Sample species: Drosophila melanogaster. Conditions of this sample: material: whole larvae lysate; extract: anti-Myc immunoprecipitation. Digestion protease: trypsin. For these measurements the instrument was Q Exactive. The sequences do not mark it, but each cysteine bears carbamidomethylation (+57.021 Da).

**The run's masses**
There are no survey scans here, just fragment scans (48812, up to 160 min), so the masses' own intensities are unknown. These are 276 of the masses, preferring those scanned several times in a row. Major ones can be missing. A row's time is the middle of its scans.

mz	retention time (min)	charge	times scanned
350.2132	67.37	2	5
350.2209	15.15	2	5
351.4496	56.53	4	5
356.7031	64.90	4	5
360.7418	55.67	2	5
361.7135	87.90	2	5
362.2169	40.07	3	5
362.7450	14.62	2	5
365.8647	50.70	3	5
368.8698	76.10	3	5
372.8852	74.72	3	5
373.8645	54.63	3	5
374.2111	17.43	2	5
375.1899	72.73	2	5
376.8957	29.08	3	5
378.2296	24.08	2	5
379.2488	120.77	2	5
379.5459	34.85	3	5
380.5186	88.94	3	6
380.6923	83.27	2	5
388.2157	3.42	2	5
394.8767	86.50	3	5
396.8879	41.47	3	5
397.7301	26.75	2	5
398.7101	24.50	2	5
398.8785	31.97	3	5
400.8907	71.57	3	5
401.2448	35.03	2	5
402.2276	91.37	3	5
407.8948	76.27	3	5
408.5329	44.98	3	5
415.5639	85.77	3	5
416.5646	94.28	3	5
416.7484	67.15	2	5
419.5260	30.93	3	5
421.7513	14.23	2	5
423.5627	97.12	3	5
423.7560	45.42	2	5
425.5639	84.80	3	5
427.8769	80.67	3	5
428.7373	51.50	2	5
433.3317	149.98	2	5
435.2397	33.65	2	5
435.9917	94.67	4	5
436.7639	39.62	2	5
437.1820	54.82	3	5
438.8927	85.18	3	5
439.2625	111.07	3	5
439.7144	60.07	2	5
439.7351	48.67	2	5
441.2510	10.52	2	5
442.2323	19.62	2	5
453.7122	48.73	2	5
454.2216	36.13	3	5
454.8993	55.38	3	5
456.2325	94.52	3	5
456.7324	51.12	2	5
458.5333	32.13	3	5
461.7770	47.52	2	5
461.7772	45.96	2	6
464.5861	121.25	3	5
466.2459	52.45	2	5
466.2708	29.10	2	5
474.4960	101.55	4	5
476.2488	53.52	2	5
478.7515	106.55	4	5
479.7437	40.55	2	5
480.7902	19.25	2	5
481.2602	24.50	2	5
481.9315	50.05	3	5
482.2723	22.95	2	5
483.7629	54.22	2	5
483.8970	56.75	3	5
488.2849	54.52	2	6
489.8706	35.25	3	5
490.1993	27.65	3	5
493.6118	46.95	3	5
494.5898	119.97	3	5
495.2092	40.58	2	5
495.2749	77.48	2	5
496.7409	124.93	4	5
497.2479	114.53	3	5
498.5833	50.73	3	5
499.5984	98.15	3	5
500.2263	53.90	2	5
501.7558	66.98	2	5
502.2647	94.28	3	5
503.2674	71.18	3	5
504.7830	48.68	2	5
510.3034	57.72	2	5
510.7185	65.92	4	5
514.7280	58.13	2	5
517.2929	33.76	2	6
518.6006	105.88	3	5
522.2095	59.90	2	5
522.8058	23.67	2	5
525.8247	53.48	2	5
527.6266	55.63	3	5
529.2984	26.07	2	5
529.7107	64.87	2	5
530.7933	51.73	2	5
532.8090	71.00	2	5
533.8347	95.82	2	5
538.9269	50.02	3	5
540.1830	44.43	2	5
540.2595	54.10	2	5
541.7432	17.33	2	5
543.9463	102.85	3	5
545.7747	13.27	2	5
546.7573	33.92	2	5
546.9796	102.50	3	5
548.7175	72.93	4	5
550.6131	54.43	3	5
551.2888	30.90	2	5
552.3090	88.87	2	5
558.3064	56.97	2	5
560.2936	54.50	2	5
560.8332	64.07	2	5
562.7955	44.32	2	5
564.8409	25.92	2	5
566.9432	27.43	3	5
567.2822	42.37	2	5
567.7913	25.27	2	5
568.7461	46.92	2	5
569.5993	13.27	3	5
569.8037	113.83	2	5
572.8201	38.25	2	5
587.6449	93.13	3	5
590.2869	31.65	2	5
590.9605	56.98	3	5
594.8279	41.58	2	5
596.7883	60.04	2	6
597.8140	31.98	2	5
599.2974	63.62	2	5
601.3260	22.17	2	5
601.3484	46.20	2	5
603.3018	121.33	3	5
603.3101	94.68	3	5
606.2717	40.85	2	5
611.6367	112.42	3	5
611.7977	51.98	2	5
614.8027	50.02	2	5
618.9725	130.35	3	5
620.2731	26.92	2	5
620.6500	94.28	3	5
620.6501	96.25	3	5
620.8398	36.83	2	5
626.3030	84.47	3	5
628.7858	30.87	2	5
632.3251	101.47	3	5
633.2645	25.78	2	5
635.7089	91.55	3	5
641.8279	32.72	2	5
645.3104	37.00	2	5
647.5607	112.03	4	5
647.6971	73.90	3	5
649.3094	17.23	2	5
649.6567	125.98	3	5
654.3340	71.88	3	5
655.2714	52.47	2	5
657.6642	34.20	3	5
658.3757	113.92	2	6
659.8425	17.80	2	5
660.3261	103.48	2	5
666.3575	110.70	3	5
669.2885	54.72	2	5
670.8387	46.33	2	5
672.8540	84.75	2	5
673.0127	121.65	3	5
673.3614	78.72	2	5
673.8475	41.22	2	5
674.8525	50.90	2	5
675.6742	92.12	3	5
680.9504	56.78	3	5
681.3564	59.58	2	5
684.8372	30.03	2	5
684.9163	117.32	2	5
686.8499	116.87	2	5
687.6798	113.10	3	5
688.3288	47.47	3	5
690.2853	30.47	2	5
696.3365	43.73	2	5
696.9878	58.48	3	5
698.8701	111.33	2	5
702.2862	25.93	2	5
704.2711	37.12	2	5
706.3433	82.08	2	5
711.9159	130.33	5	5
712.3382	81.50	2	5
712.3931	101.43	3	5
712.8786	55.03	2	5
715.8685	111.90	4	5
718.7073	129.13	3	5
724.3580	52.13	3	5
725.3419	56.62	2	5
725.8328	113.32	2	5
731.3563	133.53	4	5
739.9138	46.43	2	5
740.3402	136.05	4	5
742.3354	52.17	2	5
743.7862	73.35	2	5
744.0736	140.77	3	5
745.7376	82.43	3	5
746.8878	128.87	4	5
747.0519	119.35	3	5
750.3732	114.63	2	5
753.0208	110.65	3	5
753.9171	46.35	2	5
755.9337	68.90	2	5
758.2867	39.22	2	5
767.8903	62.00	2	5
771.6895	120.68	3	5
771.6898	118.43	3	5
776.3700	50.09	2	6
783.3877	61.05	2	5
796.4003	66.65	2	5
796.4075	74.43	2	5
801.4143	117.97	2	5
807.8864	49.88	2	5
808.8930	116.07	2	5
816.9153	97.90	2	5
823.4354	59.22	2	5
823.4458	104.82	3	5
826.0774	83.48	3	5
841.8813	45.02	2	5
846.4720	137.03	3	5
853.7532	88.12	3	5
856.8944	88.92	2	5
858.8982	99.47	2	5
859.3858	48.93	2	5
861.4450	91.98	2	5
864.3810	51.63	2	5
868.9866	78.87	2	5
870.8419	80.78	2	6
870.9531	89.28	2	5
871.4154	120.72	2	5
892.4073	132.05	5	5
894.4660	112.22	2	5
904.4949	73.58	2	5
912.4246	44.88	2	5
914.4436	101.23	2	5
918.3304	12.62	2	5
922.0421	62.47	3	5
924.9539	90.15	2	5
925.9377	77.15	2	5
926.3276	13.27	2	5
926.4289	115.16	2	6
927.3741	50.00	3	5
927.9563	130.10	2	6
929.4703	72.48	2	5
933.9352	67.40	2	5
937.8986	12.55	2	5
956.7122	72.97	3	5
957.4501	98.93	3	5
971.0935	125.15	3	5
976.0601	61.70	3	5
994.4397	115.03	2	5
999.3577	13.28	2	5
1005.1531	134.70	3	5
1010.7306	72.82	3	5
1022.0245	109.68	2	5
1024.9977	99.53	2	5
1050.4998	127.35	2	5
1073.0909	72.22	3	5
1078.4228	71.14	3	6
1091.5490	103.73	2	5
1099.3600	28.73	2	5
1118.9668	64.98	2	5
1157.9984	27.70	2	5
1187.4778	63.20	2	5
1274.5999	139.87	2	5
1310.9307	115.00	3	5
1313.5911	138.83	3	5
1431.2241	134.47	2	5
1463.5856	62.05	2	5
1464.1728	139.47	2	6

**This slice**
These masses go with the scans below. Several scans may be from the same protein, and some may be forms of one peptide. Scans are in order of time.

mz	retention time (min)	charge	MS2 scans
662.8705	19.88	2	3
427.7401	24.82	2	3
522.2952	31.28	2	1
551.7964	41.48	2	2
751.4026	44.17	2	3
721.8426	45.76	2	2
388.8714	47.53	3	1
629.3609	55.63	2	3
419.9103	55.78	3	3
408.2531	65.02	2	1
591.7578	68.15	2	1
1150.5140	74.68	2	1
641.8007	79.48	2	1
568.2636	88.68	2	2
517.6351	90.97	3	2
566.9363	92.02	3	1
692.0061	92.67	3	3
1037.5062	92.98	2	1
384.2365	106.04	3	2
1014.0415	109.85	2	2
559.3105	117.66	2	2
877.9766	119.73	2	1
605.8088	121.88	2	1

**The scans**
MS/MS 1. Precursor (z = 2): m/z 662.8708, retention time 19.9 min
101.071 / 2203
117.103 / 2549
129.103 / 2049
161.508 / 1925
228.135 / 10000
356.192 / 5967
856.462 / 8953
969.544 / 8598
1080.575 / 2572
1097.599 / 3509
Annotation: 228.135 is b2; 856.462 is b8; 969.544 is y9; 356.192 is b3; 1097.599 is y10; 1080.575 is y10-NH3; 101.071 is immonium Q; 129.103 is y1-H2O
Candidate sequences: {"VQQISQTAHGKK": "90%"}
From: Eukaryotic translation initiation factor 3 subunit A (eIF3a, Q9VN25)

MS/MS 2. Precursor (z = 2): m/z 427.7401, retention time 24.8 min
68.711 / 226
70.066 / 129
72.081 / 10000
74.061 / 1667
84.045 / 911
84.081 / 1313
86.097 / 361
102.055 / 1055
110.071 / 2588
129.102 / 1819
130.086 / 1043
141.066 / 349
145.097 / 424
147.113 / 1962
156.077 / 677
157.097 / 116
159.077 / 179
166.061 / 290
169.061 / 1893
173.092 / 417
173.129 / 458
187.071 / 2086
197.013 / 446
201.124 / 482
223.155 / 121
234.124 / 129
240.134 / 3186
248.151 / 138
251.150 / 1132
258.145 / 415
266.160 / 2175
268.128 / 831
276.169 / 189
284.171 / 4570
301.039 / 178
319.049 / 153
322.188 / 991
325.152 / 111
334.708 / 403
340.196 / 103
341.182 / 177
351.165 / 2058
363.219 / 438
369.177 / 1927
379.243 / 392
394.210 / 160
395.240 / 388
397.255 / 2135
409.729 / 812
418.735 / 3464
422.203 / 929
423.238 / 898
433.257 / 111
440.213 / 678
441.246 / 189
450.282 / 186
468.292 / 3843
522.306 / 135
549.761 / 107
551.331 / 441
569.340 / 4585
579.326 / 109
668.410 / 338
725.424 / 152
Annotation: 72.081 is immonium V; 569.340 is y5; 284.171 is y2; 468.292 is y4; 418.735 is p-H2O²⁺; 110.071 is immonium H; 266.160 is y2-H2O; 397.255 is y3; 187.071 is b2; 147.113 is y1; 369.177 is b4-H2O; 169.061 is b2-H2O; 129.102 is y1-H2O; 74.061 is immonium T; 84.081 is immonium K-NH3; 251.150 is internal IH; 102.055 is a1; 130.086 is y1-NH3; 322.188 is internal AIH; 84.045 is immonium E-H2O; 423.238 is internal TAIH; 268.128 is b3-H2O; 440.213 is b5-H2O; 201.124 is internal VT; 173.129 is internal VT-CO; 551.331 is y5-H2O; 363.219 is y7²⁺; 145.097 is internal TA-CO; 173.092 is internal TA; 258.145 is a3; 334.708 is y6²⁺; 379.243 is y3-H2O; 86.097 is immonium L/I; 668.410 is y6; 276.169 is y5-H2O²⁺; 450.282 is y4-H2O; 159.077 is a2; 725.424 is y7; 223.155 is internal IH-CO; 157.097 is internal GV
Candidate sequences: {"EGVTAIHK": "99%"}
From: ATPase family AAA domain-containing protein 3A homolog (bor, Q9VEX6)

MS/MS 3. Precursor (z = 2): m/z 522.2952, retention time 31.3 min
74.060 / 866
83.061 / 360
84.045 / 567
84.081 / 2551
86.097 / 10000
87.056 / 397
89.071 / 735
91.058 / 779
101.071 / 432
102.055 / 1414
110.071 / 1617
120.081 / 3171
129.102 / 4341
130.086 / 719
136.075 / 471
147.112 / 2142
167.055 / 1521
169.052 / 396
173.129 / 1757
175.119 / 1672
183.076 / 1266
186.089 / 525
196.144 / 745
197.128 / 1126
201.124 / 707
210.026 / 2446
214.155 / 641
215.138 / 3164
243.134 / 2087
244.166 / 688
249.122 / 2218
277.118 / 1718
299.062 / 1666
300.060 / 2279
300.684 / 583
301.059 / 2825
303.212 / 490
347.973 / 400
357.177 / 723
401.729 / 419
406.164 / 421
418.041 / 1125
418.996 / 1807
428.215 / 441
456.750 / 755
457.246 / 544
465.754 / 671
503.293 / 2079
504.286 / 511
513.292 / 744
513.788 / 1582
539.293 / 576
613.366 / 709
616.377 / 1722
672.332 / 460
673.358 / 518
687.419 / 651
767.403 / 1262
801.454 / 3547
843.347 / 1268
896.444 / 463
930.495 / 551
Annotation: 86.097 is immonium L/I; 129.102 is y1-H2O; 801.454 is y7; 215.138 is a2; 84.081 is immonium K-NH3; 147.112 is y1; 243.134 is b2; 503.293 is y4; 616.377 is y5; 513.788 is p-NH3²⁺; 102.055 is immonium E; 456.750 is y8-H2O²⁺; 513.292 is p-H2O²⁺; 357.177 is b3; 130.086 is y1-NH3; 465.754 is y8²⁺; 687.419 is y6; 84.045 is immonium E-H2O; 930.495 is y8; 457.246 is y8-NH3²⁺; 303.212 is y2; 428.215 is b4; 87.056 is immonium N
Candidate sequences: {"IENAIAERK": "99%"}
From: Eukaryotic translation initiation factor 3 subunit A (eIF3a, Q9VN25)
Likely interfering peptide: FEEVASHPK, charge 2, m/z 522.26; its peaks: 244.166 is y2; 277.118 is b2; 406.164 is b3; 539.293 is y5; 767.403 is y7; 896.444 is y8

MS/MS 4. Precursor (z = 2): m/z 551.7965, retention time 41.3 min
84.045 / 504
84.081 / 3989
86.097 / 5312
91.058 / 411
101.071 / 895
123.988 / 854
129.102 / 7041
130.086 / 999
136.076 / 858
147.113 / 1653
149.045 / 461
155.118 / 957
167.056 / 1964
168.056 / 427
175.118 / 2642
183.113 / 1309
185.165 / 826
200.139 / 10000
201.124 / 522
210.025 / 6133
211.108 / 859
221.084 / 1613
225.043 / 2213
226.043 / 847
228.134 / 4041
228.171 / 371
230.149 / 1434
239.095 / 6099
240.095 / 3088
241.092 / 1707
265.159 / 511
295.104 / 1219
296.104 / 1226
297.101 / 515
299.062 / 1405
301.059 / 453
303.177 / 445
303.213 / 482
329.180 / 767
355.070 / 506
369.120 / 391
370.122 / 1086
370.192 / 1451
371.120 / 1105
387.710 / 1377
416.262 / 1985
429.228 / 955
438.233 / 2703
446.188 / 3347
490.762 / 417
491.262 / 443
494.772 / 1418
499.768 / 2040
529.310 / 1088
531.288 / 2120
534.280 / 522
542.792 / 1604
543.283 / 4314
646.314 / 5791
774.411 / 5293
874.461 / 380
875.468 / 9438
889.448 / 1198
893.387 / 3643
Annotation: 200.139 is a2; 646.314 is y5; 86.097 is immonium L/I; 774.411 is y6; 543.283 is p-NH3²⁺; 228.134 is b2; 84.081 is immonium K-NH3; 438.233 is y7²⁺; 175.118 is y1; 531.288 is y4; 416.262 is y3; 542.792 is p-H2O²⁺; 230.149 is internal TK; 494.772 is y8²⁺; 387.710 is y6²⁺; 429.228 is y7-H2O²⁺; 101.071 is immonium Q; 211.108 is b2-NH3; 329.180 is b3; 84.045 is immonium Q-NH3; 303.177 is y2
Candidate sequences: {"NLTKDDLQR": "99%"}
From: Eukaryotic translation initiation factor 3 subunit A (eIF3a, Q9VN25)

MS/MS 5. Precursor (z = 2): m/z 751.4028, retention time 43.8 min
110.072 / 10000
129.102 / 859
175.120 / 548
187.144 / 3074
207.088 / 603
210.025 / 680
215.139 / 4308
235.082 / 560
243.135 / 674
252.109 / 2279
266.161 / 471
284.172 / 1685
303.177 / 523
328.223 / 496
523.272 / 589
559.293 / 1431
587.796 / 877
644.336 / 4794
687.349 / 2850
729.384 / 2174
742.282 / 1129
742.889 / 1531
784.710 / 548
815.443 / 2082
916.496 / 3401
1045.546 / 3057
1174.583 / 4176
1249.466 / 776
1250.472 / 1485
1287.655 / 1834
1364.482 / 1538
Annotation: 644.336 is y10²⁺; 215.139 is b2; 1174.583 is y9; 916.496 is y7; 187.144 is a2; 1045.546 is y8; 687.349 is b6; 815.443 is b7; 1287.655 is y10; 742.889 is p-NH3²⁺; 559.293 is y4; 587.796 is y9²⁺; 243.135 is internal IE; 523.272 is y8²⁺; 175.120 is y1; 303.177 is y2; 328.223 is b3
Candidate sequences: {"TLIEETKQQQQR": "99%"}
From: ATPase family AAA domain-containing protein 3A homolog (bor, Q9VEX6)

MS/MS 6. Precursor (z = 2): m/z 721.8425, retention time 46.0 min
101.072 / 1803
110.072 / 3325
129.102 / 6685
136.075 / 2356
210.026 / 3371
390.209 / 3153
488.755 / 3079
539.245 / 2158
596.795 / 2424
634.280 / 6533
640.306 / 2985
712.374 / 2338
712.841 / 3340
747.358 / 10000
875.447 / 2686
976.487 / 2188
Annotation: 747.358 is y6; 634.280 is y5; 712.841 is p-H2O²⁺; 390.209 is y3; 488.755 is y8²⁺; 640.306 is y11²⁺; 875.447 is y7; 596.795 is y10²⁺; 136.075 is immonium Y; 976.487 is y8
Candidate sequences: {"YSTDTKIEDNTR": "99%"}
From: Flotillin-2 (Flo2, O61492)

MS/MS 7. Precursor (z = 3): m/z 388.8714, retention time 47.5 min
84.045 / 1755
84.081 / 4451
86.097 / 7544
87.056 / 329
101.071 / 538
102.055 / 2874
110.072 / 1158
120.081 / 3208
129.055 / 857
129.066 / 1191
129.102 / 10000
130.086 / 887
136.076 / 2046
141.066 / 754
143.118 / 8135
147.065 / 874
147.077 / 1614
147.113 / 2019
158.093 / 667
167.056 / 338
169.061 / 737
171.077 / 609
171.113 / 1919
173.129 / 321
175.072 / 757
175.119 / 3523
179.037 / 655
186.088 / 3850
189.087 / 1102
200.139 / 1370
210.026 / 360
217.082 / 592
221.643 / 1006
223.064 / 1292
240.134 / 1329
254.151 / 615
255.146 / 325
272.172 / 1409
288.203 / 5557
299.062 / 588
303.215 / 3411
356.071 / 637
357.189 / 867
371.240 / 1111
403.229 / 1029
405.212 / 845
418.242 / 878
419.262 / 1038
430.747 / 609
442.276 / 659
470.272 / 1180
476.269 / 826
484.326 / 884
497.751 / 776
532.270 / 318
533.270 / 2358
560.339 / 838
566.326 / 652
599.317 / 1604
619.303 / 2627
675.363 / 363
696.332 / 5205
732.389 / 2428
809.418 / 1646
Annotation: 86.097 is immonium L/I; 288.203 is y2; 84.081 is immonium K-NH3; 175.119 is y1; 102.055 is immonium E; 619.303 is y5; 732.389 is y6; 533.270 is y4 M+1; 84.045 is immonium E-H2O; 147.077 is a2; 403.229 is y3; 175.072 is b2; 158.093 is y1-NH3; 430.747 is y7²⁺; 532.270 is y4
Candidate sequences: {"SSEKISEDLR selected as M+1": "99%"}
From: ATPase family AAA domain-containing protein 3A homolog (bor, Q9VEX6)

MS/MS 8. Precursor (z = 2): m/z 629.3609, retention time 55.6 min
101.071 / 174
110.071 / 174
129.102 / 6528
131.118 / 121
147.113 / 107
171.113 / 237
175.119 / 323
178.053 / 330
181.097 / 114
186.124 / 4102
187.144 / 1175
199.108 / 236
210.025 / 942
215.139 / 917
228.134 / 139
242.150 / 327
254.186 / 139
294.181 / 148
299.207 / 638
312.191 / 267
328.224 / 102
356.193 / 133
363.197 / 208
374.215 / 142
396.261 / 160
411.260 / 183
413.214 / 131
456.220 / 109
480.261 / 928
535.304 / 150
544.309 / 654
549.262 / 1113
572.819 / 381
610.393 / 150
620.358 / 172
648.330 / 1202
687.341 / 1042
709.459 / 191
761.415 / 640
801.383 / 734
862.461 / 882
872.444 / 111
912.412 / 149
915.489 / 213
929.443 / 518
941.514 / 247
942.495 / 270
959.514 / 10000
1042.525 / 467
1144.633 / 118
Annotation: 959.514 is y9; 186.124 is internal GK; 648.330 is y6; 187.144 is internal TL-CO; 549.262 is y5; 480.261 is y9²⁺; 215.139 is internal TL; 862.461 is y8; 544.309 is y10²⁺; 761.415 is y7; 299.207 is b3; 572.819 is y11²⁺; 175.119 is y1; 942.495 is y9-NH3; 312.191 is internal PTL; 171.113 is b2; 199.108 is internal PT; 363.197 is y3; 709.459 is b7; 411.260 is internal PTLV; 620.358 is p-H2O²⁺; 396.261 is b4; 610.393 is b6; 535.304 is y10-H2O²⁺; 294.181 is internal PTL-H2O; 1144.633 is y11; 181.097 is internal PT-H2O
Candidate sequences: {"IGKPTLVGETSR": "99%"}
From: ATPase family AAA domain-containing protein 3A homolog (bor, Q9VEX6)

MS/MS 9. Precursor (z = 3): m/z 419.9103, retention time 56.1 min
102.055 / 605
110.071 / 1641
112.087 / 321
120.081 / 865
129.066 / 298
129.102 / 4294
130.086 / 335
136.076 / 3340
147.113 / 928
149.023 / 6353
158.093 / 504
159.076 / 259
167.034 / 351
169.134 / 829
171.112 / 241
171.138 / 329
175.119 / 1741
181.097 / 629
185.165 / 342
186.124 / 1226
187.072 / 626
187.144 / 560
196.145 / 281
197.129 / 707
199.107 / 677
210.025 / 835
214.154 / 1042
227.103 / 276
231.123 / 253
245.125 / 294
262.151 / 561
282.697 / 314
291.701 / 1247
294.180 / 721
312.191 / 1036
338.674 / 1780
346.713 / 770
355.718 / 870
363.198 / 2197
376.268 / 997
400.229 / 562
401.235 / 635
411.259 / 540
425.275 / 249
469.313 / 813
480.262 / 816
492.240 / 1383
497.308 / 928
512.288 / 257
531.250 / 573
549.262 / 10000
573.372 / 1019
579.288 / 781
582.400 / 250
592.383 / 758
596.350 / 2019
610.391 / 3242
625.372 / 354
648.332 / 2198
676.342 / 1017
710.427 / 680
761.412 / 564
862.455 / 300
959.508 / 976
The same neutral mass as scan 8, at another charge. The peaks in common include that scan's y1, y3, y5, y6, y7, y8, y9 and y9²⁺.
Annotation: 549.262 is y5; 610.391 is b6; 648.332 is y6; 363.198 is y3; 175.119 is y1; 492.240 is y4; 312.191 is internal PTL; 959.508 is y9; 497.308 is b5; 480.262 is y9²⁺; 469.313 is a5; 592.383 is b6-H2O; 294.180 is internal PTL-H2O; 102.055 is immonium E; 531.250 is y5-H2O; 761.412 is y7; 262.151 is y2; 411.259 is internal PTLV; 158.093 is y1-NH3; 112.087 is immonium R-NH3; 862.455 is y8; 245.125 is y2-NH3; 582.400 is a6; 171.112 is b2
Candidate sequences: {"IGKPTLVGETSR": "99%"}
From: ATPase family AAA domain-containing protein 3A homolog (bor, Q9VEX6)

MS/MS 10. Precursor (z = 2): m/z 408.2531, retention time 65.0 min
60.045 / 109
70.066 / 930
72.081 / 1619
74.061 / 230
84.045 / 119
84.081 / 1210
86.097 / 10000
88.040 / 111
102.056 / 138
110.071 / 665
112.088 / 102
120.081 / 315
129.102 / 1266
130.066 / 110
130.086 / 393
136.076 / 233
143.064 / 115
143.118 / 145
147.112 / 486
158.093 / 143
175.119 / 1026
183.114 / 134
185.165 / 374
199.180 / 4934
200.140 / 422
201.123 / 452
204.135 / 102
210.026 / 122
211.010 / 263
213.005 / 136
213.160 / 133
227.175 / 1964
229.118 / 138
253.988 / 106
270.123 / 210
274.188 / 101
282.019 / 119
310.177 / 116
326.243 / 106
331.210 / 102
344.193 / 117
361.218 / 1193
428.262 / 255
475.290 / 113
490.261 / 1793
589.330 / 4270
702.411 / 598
Annotation: 86.097 is immonium L/I; 199.180 is a2; 589.330 is y5; 227.175 is b2; 490.261 is y4; 72.081 is immonium V; 361.218 is y3; 175.119 is y1; 702.411 is y6; 201.123 is internal VE-CO; 185.165 is internal LV-CO; 158.093 is y1-NH3; 229.118 is internal VE; 102.056 is immonium E; 213.160 is internal LV; 84.045 is immonium E-H2O; 344.193 is y3-NH3; 60.045 is immonium S; 326.243 is b3; 112.088 is immonium R-NH3; 274.188 is y2
Candidate sequences: {"LLVESVR": "98%"}
From: Eukaryotic translation initiation factor 3 subunit A (eIF3a, Q9VN25)

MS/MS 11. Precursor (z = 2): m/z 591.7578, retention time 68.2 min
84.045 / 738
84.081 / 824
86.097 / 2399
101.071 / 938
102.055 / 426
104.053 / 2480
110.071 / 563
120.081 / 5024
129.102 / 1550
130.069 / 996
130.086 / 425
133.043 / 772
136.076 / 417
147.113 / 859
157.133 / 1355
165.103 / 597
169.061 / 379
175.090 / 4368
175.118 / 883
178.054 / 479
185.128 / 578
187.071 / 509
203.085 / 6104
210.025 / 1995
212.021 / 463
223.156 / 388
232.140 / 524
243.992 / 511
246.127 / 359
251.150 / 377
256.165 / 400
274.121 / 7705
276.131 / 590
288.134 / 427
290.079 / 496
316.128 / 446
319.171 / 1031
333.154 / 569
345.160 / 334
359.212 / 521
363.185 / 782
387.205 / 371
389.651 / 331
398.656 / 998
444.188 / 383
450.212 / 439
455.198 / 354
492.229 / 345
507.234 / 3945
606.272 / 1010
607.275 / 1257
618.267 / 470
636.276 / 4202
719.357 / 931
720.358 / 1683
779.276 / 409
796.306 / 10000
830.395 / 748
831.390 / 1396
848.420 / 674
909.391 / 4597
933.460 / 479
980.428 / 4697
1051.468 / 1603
Annotation: 796.306 is y7; 274.121 is b3; 203.085 is b2; 980.428 is y9; 909.391 is y8; 175.090 is a2; 636.276 is y6; 507.234 is y5; 104.053 is immonium M; 86.097 is immonium L/I; 1051.468 is y10; 157.133 is internal AL-CO; 319.171 is y3; 398.656 is y7²⁺; 175.118 is y1; 133.043 is immonium C(cam); 84.045 is immonium E-H2O; 185.128 is internal AL; 232.140 is y2; 359.212 is a4; 290.079 is internal CE; 618.267 is y6-H2O; 450.212 is y4; 102.055 is immonium E; 779.276 is y7-NH3; 256.165 is internal AAL; 387.205 is b4; 246.127 is a3; 455.198 is y8²⁺; 345.160 is internal ALC; 389.651 is y7-H2O²⁺
Candidate sequences: {"MAALCEGMSGR": "99%"}
From: ATPase family AAA domain-containing protein 3A homolog (bor, Q9VEX6)
Likely interfering peptide: EGFQLNESEK, charge 2, m/z 590.78; its peaks: 147.113 is y1; 187.071 is b2; 363.185 is y3; 492.229 is y4; 606.272 is y5; 719.357 is y6

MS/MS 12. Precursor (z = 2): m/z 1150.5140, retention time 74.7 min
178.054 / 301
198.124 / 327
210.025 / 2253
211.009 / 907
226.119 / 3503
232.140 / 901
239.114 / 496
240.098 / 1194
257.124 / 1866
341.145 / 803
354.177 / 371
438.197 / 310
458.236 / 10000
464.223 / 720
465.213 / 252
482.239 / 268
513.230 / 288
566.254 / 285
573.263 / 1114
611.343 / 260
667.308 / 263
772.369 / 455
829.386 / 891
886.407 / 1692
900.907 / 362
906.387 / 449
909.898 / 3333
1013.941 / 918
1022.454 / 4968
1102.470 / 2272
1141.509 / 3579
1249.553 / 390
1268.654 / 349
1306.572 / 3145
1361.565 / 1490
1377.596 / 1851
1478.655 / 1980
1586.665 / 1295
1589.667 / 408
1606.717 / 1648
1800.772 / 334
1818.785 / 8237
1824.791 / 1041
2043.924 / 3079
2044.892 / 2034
Annotation: 458.236 is y4; 1818.785 is y19; 1022.454 is y21²⁺; 1141.509 is p-H2O²⁺; 226.119 is internal QP; 909.898 is y19²⁺; 1306.572 is y14; 2043.924 is y21; 1102.470 is y12; 1478.655 is y16; 257.124 is b2; 1377.596 is y15; 886.407 is y10; 1606.717 is y17; 240.098 is b2-NH3; 573.263 is y5; 1824.791 is b19-H2O; 1013.941 is y21-NH3²⁺; 232.140 is y2; 829.386 is y9; 341.145 is internal QPD; 464.223 is b4-H2O; 239.114 is b2-H2O; 772.369 is y8; 906.387 is b8-NH3; 1589.667 is y17-NH3; 1249.553 is y13; 354.177 is b3; 900.907 is y19-H2O²⁺; 1800.772 is y19-H2O; 198.124 is internal QP-CO; 438.197 is internal PQPD; 513.230 is internal PDQTA; 566.254 is internal PQPDQ; 482.239 is b4; 667.308 is internal PQPDQT; 465.213 is b4-NH3
Candidate sequences: {"QQPQPDQTAGFSEGGGAADPEGR": "99%"}
From: ATPase family AAA domain-containing protein 3A homolog (bor, Q9VEX6)

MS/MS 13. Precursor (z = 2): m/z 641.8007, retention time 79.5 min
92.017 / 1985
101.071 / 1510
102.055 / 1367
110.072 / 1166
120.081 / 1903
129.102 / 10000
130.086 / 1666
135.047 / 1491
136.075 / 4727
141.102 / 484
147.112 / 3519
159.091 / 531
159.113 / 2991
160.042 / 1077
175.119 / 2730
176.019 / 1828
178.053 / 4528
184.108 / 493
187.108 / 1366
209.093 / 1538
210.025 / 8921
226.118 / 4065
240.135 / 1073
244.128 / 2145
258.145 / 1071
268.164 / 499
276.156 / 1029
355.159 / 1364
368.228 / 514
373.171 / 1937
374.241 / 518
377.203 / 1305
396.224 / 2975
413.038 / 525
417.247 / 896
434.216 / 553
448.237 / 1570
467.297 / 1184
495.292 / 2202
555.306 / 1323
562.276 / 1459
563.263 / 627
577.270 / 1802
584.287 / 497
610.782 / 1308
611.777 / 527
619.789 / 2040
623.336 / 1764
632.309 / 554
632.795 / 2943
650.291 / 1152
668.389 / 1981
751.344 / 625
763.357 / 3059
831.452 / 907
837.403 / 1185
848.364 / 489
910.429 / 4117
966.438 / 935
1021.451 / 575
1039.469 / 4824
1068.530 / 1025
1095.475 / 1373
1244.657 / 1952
Annotation: 129.102 is y1-H2O; 1039.469 is y8; 910.429 is y7; 226.118 is b2-H2O; 147.112 is y1; 763.357 is y6; 632.795 is p-H2O²⁺; 244.128 is b2; 373.171 is b3; 120.081 is immonium F; 130.086 is y1-NH3; 448.237 is y4; 102.055 is immonium E; 355.159 is b3-H2O; 377.203 is y3; 258.145 is y2-H2O; 276.156 is y2; 1021.451 is y8-H2O; 159.091 is immonium W; 584.287 is y9²⁺
Candidate sequences: {"DKEFWEATEK": "99%"}
From: Eukaryotic translation initiation factor 3 subunit A (eIF3a, Q9VN25)

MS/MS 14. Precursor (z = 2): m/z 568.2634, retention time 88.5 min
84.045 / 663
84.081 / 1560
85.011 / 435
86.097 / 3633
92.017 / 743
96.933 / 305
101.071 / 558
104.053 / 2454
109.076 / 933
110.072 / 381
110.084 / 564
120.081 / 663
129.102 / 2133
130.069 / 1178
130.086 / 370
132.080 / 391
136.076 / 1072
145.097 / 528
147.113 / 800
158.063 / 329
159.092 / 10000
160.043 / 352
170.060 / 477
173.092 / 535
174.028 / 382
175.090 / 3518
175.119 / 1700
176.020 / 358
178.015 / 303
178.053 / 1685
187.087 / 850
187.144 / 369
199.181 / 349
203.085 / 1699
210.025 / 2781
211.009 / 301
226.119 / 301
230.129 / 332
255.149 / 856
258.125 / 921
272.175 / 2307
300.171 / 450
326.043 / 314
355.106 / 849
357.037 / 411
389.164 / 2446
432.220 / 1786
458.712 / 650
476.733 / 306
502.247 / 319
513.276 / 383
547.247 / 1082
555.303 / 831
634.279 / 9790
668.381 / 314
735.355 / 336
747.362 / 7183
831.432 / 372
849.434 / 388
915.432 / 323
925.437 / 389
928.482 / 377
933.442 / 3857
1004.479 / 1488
Annotation: 159.092 is immonium W; 634.279 is y5; 747.362 is y6; 933.442 is y7; 86.097 is immonium L/I; 175.090 is a2; 104.053 is immonium M; 389.164 is b3; 272.175 is internal WL-CO; 432.220 is y3; 175.119 is y1; 203.085 is b2; 1004.479 is y8; 547.247 is y4; 258.125 is internal AW; 84.045 is immonium E-H2O; 458.712 is y7-NH3²⁺; 101.071 is immonium Q; 300.171 is internal WL; 230.129 is internal AW-CO; 915.432 is y7-H2O; 502.247 is b4
Candidate sequences: {"MAWLSDQER": "99%"}
From: ATPase family AAA domain-containing protein 3A homolog (bor, Q9VEX6)

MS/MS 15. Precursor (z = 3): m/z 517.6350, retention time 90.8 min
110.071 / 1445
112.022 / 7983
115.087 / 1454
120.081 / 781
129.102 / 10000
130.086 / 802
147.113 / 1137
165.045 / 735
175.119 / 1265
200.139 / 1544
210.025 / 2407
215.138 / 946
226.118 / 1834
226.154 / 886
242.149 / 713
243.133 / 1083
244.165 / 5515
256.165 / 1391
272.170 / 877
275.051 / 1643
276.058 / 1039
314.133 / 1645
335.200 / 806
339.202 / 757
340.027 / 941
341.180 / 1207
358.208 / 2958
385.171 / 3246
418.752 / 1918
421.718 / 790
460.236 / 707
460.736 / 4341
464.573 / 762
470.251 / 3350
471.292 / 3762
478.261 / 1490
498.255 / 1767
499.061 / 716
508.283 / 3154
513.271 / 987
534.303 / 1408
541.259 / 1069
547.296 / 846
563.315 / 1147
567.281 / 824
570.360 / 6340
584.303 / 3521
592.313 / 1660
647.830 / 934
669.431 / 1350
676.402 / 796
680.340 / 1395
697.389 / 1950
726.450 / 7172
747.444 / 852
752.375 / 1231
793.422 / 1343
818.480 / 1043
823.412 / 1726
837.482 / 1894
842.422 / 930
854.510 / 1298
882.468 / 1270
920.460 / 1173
Annotation: 129.102 is y1-H2O; 726.450 is y7; 570.360 is y5; 244.165 is y2; 471.292 is y4; 584.303 is b6; 385.171 is internal PTDA; 358.208 is y3; 697.389 is b7; 837.482 is y8-NH3; 498.255 is internal PTDAL; 314.133 is internal PTD; 200.139 is b2; 256.165 is internal GVV; 669.431 is y6; 854.510 is y8; 882.468 is b9; 341.180 is y3-NH3; 147.113 is y1; 513.271 is b5; 226.154 is y2-H2O; 567.281 is b6-NH3; 130.086 is y1-NH3
Candidate sequences: {"AKPTDALQGVVLNPK": "99%"}
From: ATPase family AAA domain-containing protein 3A homolog (bor, Q9VEX6)

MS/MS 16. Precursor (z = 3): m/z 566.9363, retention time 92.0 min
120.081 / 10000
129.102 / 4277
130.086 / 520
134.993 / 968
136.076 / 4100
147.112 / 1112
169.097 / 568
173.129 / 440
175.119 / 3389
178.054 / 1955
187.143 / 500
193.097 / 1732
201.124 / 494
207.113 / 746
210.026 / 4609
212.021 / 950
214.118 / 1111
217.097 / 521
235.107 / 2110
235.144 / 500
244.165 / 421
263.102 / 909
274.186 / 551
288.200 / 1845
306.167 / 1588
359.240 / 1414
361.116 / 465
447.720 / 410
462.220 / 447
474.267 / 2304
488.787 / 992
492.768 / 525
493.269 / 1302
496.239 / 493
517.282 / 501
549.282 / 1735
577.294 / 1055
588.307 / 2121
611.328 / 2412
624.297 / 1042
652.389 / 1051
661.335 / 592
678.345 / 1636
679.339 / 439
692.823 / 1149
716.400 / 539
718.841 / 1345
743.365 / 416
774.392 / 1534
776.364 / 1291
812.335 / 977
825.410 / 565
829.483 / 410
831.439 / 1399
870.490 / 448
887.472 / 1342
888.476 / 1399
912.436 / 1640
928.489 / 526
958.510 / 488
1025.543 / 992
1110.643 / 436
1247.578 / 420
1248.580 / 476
Annotation: 136.076 is immonium Y; 175.119 is y1; 611.328 is y5; 474.267 is y4; 306.167 is y5²⁺; 774.392 is y6; 359.240 is y3; 888.476 is y7 M+1; 887.472 is y7; 692.823 is y11²⁺; 214.118 is b2; 624.297 is y10²⁺; 812.335 is b7; 958.510 is y8; 1248.580 is y10 M+1; 361.116 is internal CEA; 462.220 is y11³⁺; 1247.578 is y10
Candidate sequences: {"VNTHCEALYHDIAR": "99%"}
From: Eukaryotic translation initiation factor 3 subunit A (eIF3a, Q9VN25)

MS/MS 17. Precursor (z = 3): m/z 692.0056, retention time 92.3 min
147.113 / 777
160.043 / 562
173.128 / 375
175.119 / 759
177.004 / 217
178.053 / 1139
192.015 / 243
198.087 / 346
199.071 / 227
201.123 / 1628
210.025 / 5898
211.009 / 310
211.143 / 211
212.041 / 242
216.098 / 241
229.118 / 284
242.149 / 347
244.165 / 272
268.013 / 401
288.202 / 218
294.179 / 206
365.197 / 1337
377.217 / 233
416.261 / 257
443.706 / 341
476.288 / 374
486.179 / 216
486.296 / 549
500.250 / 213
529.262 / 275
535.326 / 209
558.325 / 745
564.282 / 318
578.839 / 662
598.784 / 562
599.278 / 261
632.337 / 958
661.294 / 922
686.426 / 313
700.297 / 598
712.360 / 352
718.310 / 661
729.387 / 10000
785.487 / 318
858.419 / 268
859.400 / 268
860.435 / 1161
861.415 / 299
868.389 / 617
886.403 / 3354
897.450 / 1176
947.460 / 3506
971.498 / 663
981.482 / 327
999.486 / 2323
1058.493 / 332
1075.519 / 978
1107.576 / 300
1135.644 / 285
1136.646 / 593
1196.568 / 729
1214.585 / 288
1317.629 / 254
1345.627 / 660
Annotation: 729.387 is y6; 947.460 is y8; 886.403 is b8; 999.486 is b9; 365.197 is y6²⁺; 860.435 is y7; 1075.519 is y9; 632.337 is y5; 661.294 is b5; 175.119 is y1; 1196.568 is b11-H2O; 971.498 is a9; 718.310 is b6; 1345.627 is b12; 868.389 is b8-H2O; 700.297 is b6-H2O; 598.784 is b11-H2O²⁺; 712.360 is y6-NH3; 242.149 is internal LQ; 198.087 is internal QS-H2O; 443.706 is b8²⁺; 1058.493 is y9-NH3; 981.482 is b9-H2O; 564.282 is b10²⁺; 1214.585 is b11; 529.262 is y9-H2O²⁺; 599.278 is b11-NH3²⁺; 416.261 is y3; 1317.629 is a12; 216.098 is internal QS; 288.202 is y2; 500.250 is b9²⁺
Candidate sequences: {"EYRPDGPALQSMPSEQIR": "99%"}
From: Eukaryotic translation initiation factor 3 subunit A (eIF3a, Q9VN25)

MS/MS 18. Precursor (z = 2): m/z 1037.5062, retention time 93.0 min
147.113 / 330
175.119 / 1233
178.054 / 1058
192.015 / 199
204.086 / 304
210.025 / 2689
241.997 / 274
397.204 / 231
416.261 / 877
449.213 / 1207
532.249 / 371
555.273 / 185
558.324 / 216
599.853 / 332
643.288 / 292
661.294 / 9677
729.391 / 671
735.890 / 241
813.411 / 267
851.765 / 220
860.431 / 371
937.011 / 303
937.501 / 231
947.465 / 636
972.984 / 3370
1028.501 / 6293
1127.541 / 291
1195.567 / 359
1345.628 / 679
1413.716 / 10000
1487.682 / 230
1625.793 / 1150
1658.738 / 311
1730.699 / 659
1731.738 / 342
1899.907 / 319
Same neutral mass as scan 17, in a different charge state. Recurring here: that scan's b5, b12, y1, y3, y6, y7 and y8.
Annotation: 1413.716 is y13; 661.294 is b5; 1028.501 is p-H2O²⁺; 972.984 is y17²⁺; 175.119 is y1; 449.213 is b3; 1625.793 is y15; 416.261 is y3; 1345.628 is b12; 729.391 is y6; 947.465 is y8; 532.249 is internal YRPD; 860.431 is y7; 1899.907 is b17; 1658.738 is b15; 643.288 is b5-H2O; 1127.541 is b10; 813.411 is y15²⁺; 555.273 is b10-H2O²⁺
Candidate sequences: {"EYRPDGPALQSMPSEQIR": "90%"}
From: Eukaryotic translation initiation factor 3 subunit A (eIF3a, Q9VN25)

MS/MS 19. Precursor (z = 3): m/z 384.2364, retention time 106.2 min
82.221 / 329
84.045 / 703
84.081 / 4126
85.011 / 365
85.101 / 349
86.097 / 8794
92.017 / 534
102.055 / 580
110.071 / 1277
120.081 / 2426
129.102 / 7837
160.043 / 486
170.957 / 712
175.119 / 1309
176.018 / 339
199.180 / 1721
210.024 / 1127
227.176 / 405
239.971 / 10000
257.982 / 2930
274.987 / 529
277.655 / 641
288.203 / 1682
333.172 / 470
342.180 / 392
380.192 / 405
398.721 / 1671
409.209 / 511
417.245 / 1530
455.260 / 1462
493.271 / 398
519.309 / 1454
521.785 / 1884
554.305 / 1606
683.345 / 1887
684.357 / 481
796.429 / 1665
Annotation: 86.097 is immonium L/I; 84.081 is immonium K-NH3; 683.345 is y5; 288.203 is y2; 398.721 is y6²⁺; 796.429 is y6; 554.305 is y4; 417.245 is y3; 455.260 is y7²⁺; 519.309 is y8²⁺; 175.119 is y1; 110.071 is immonium H; 84.045 is immonium E-H2O; 277.655 is y4²⁺; 102.055 is immonium E; 333.172 is y5-H2O²⁺; 380.192 is internal LEH; 342.180 is y5²⁺
Candidate sequences: {"LKLLEHELR": "99%"}
From: ATPase family AAA domain-containing protein 3A homolog (bor, Q9VEX6)

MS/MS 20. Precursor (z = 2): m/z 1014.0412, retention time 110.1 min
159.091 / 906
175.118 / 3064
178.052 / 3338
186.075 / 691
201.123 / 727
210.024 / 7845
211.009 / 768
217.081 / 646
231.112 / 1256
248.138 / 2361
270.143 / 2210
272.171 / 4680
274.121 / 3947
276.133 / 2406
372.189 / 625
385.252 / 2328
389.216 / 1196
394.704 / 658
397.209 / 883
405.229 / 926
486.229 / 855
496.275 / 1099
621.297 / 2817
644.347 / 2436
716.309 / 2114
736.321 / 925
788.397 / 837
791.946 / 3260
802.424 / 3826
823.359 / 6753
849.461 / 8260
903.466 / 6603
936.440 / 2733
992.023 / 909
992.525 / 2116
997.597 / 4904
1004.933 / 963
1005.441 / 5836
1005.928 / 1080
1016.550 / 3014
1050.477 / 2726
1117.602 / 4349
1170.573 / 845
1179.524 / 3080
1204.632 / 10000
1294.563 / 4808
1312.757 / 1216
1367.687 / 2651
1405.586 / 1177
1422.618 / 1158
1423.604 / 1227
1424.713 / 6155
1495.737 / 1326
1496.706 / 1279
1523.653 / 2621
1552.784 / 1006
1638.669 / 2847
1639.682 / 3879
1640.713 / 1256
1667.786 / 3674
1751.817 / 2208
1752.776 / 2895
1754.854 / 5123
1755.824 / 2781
Annotation: none made
Candidate sequences: unassigned

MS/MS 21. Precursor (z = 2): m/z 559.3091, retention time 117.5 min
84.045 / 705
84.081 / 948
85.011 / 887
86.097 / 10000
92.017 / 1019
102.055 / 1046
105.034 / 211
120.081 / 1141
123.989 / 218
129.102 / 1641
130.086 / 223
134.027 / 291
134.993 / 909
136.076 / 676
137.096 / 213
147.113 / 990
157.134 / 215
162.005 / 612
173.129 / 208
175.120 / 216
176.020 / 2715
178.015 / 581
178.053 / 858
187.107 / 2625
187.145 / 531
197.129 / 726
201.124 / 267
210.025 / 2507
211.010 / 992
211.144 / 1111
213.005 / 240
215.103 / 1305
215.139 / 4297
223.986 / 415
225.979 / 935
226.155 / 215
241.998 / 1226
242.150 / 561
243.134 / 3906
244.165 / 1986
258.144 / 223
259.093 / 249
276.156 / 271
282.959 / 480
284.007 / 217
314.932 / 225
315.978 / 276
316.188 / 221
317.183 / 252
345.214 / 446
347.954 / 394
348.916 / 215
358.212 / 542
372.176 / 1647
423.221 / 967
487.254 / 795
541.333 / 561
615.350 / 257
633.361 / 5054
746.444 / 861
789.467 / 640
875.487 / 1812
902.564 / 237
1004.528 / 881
Annotation: 86.097 is immonium L/I; 633.361 is y5; 215.139 is a2; 243.134 is b2; 875.487 is y7; 372.176 is b3; 129.102 is y1-H2O; 120.081 is immonium F; 211.144 is internal IP; 102.055 is immonium E; 147.113 is y1; 423.221 is y3; 84.081 is immonium K-NH3; 1004.528 is y8; 746.444 is y6; 487.254 is internal PLFE; 84.045 is immonium E-H2O; 358.212 is internal PLF; 276.156 is y2; 615.350 is y5-H2O; 317.183 is y5²⁺; 259.093 is internal EE; 130.086 is y1-NH3; 258.144 is y2-H2O
Candidate sequences: {"LEEIPLFEK": "99%"}
From: Eukaryotic translation initiation factor 3 subunit A (eIF3a, Q9VN25)

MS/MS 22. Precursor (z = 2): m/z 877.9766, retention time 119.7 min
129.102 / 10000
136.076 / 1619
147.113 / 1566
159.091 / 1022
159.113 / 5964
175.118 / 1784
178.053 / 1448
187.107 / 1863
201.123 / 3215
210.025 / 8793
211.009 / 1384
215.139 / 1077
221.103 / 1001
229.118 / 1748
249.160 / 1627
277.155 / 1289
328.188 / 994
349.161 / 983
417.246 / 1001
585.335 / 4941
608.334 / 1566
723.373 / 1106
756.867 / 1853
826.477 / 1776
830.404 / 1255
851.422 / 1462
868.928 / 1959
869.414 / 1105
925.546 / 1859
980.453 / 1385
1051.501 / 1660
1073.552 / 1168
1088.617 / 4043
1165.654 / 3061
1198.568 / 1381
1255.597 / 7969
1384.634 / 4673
Annotation: 129.102 is y1-H2O; 585.335 is y7; 1088.617 is y11; 201.123 is y2-NH3; 925.546 is y10; 826.477 is y9; 249.160 is a2; 136.076 is immonium Y; 147.113 is y1; 277.155 is b2; 830.404 is b6; 417.246 is y5
Candidate sequences: {"LYFDKYVLQPAAAGAK": "90%"}
From: ATPase family AAA domain-containing protein 3A homolog (bor, Q9VEX6)

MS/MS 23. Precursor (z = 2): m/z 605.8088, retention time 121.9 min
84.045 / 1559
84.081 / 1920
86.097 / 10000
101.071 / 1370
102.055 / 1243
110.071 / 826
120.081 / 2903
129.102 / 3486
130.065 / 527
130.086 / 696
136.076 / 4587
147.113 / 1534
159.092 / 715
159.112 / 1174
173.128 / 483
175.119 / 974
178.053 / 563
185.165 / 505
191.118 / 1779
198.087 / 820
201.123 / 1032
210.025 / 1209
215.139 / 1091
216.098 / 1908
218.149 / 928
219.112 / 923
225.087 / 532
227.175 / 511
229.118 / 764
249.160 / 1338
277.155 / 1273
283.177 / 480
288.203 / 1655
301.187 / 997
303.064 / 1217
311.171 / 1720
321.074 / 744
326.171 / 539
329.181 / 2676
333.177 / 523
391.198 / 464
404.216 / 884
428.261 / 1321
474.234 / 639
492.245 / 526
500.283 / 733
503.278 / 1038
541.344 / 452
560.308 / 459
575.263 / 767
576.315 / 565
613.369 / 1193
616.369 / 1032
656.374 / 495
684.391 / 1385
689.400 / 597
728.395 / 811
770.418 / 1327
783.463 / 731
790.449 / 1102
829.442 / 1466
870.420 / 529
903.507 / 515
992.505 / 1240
Annotation: 86.097 is immonium L/I; 136.076 is immonium Y; 120.081 is immonium F; 191.118 is a2; 288.203 is y2; 829.442 is y7; 992.505 is y8; 613.369 is y5; 175.119 is y1; 219.112 is b2; 728.395 is y6; 500.283 is y4; 326.171 is internal DLP
Candidate sequences: {"AFYTDLPDLR": "99%"}
From: RE04053p (Upf2, Q9W3L1)
Likely interfering peptide: KLLVDDVQSSLLVADAK, charge 3, m/z 605.35; its peaks: 147.113 is y1; 218.149 is y2; 333.177 is y3; 404.216 is y4; 616.369 is y6; 684.391 is b6; 783.463 is b7

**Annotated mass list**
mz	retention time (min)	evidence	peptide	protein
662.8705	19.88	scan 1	VQQISQTAHGKK	eIF3a
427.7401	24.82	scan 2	EGVTAIHK	bor
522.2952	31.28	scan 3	IENAIAERK	eIF3a
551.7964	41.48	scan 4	NLTKDDLQR	eIF3a
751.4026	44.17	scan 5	TLIEETKQQQQR	bor
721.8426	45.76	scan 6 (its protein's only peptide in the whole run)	YSTDTKIEDNTR	Flo2 (rests on one peptide)
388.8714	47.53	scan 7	SSEKISEDLR selected as M+1	bor
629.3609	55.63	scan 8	IGKPTLVGETSR	bor
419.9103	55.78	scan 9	IGKPTLVGETSR	bor
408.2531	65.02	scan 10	LLVESVR	eIF3a
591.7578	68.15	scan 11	MAALCEGMSGR	bor
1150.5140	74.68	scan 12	QQPQPDQTAGFSEGGGAADPEGR	bor
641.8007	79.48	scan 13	DKEFWEATEK	eIF3a
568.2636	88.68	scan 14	MAWLSDQER	bor
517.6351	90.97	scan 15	AKPTDALQGVVLNPK	bor
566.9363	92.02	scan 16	VNTHCEALYHDIAR	eIF3a
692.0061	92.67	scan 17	EYRPDGPALQSMPSEQIR	eIF3a
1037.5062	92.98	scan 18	EYRPDGPALQSMPSEQIR	eIF3a
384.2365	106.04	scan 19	LKLLEHELR	bor
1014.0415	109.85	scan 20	unknown	-
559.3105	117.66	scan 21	LEEIPLFEK	eIF3a
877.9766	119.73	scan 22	LYFDKYVLQPAAAGAK	bor
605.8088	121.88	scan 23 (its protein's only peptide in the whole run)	AFYTDLPDLR	Upf2 (rests on one peptide)

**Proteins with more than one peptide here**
- Scans 1, 3, 4, 10, 13, 16, 17, 18 and 21: 8 peptides of Eukaryotic translation initiation factor 3 subunit A (eIF3a, Q9VN25). These scans cover residues 170-183, 313-321, 473-479, 506-523, 643-654, 707-715, 724-733 and 736-744 of its 1140 residues.
- Scans 2, 5, 7, 8, 9, 11, 12, 14, 15, 19 and 22: 10 peptides of ATPase family AAA domain-containing protein 3A homolog (bor, Q9VEX6). These scans cover residues 10-32, 124-135, 192-200, 285-296, 315-329, 393-400, 427-436, 493-508, 524-534 and 575-583 of its 604 residues.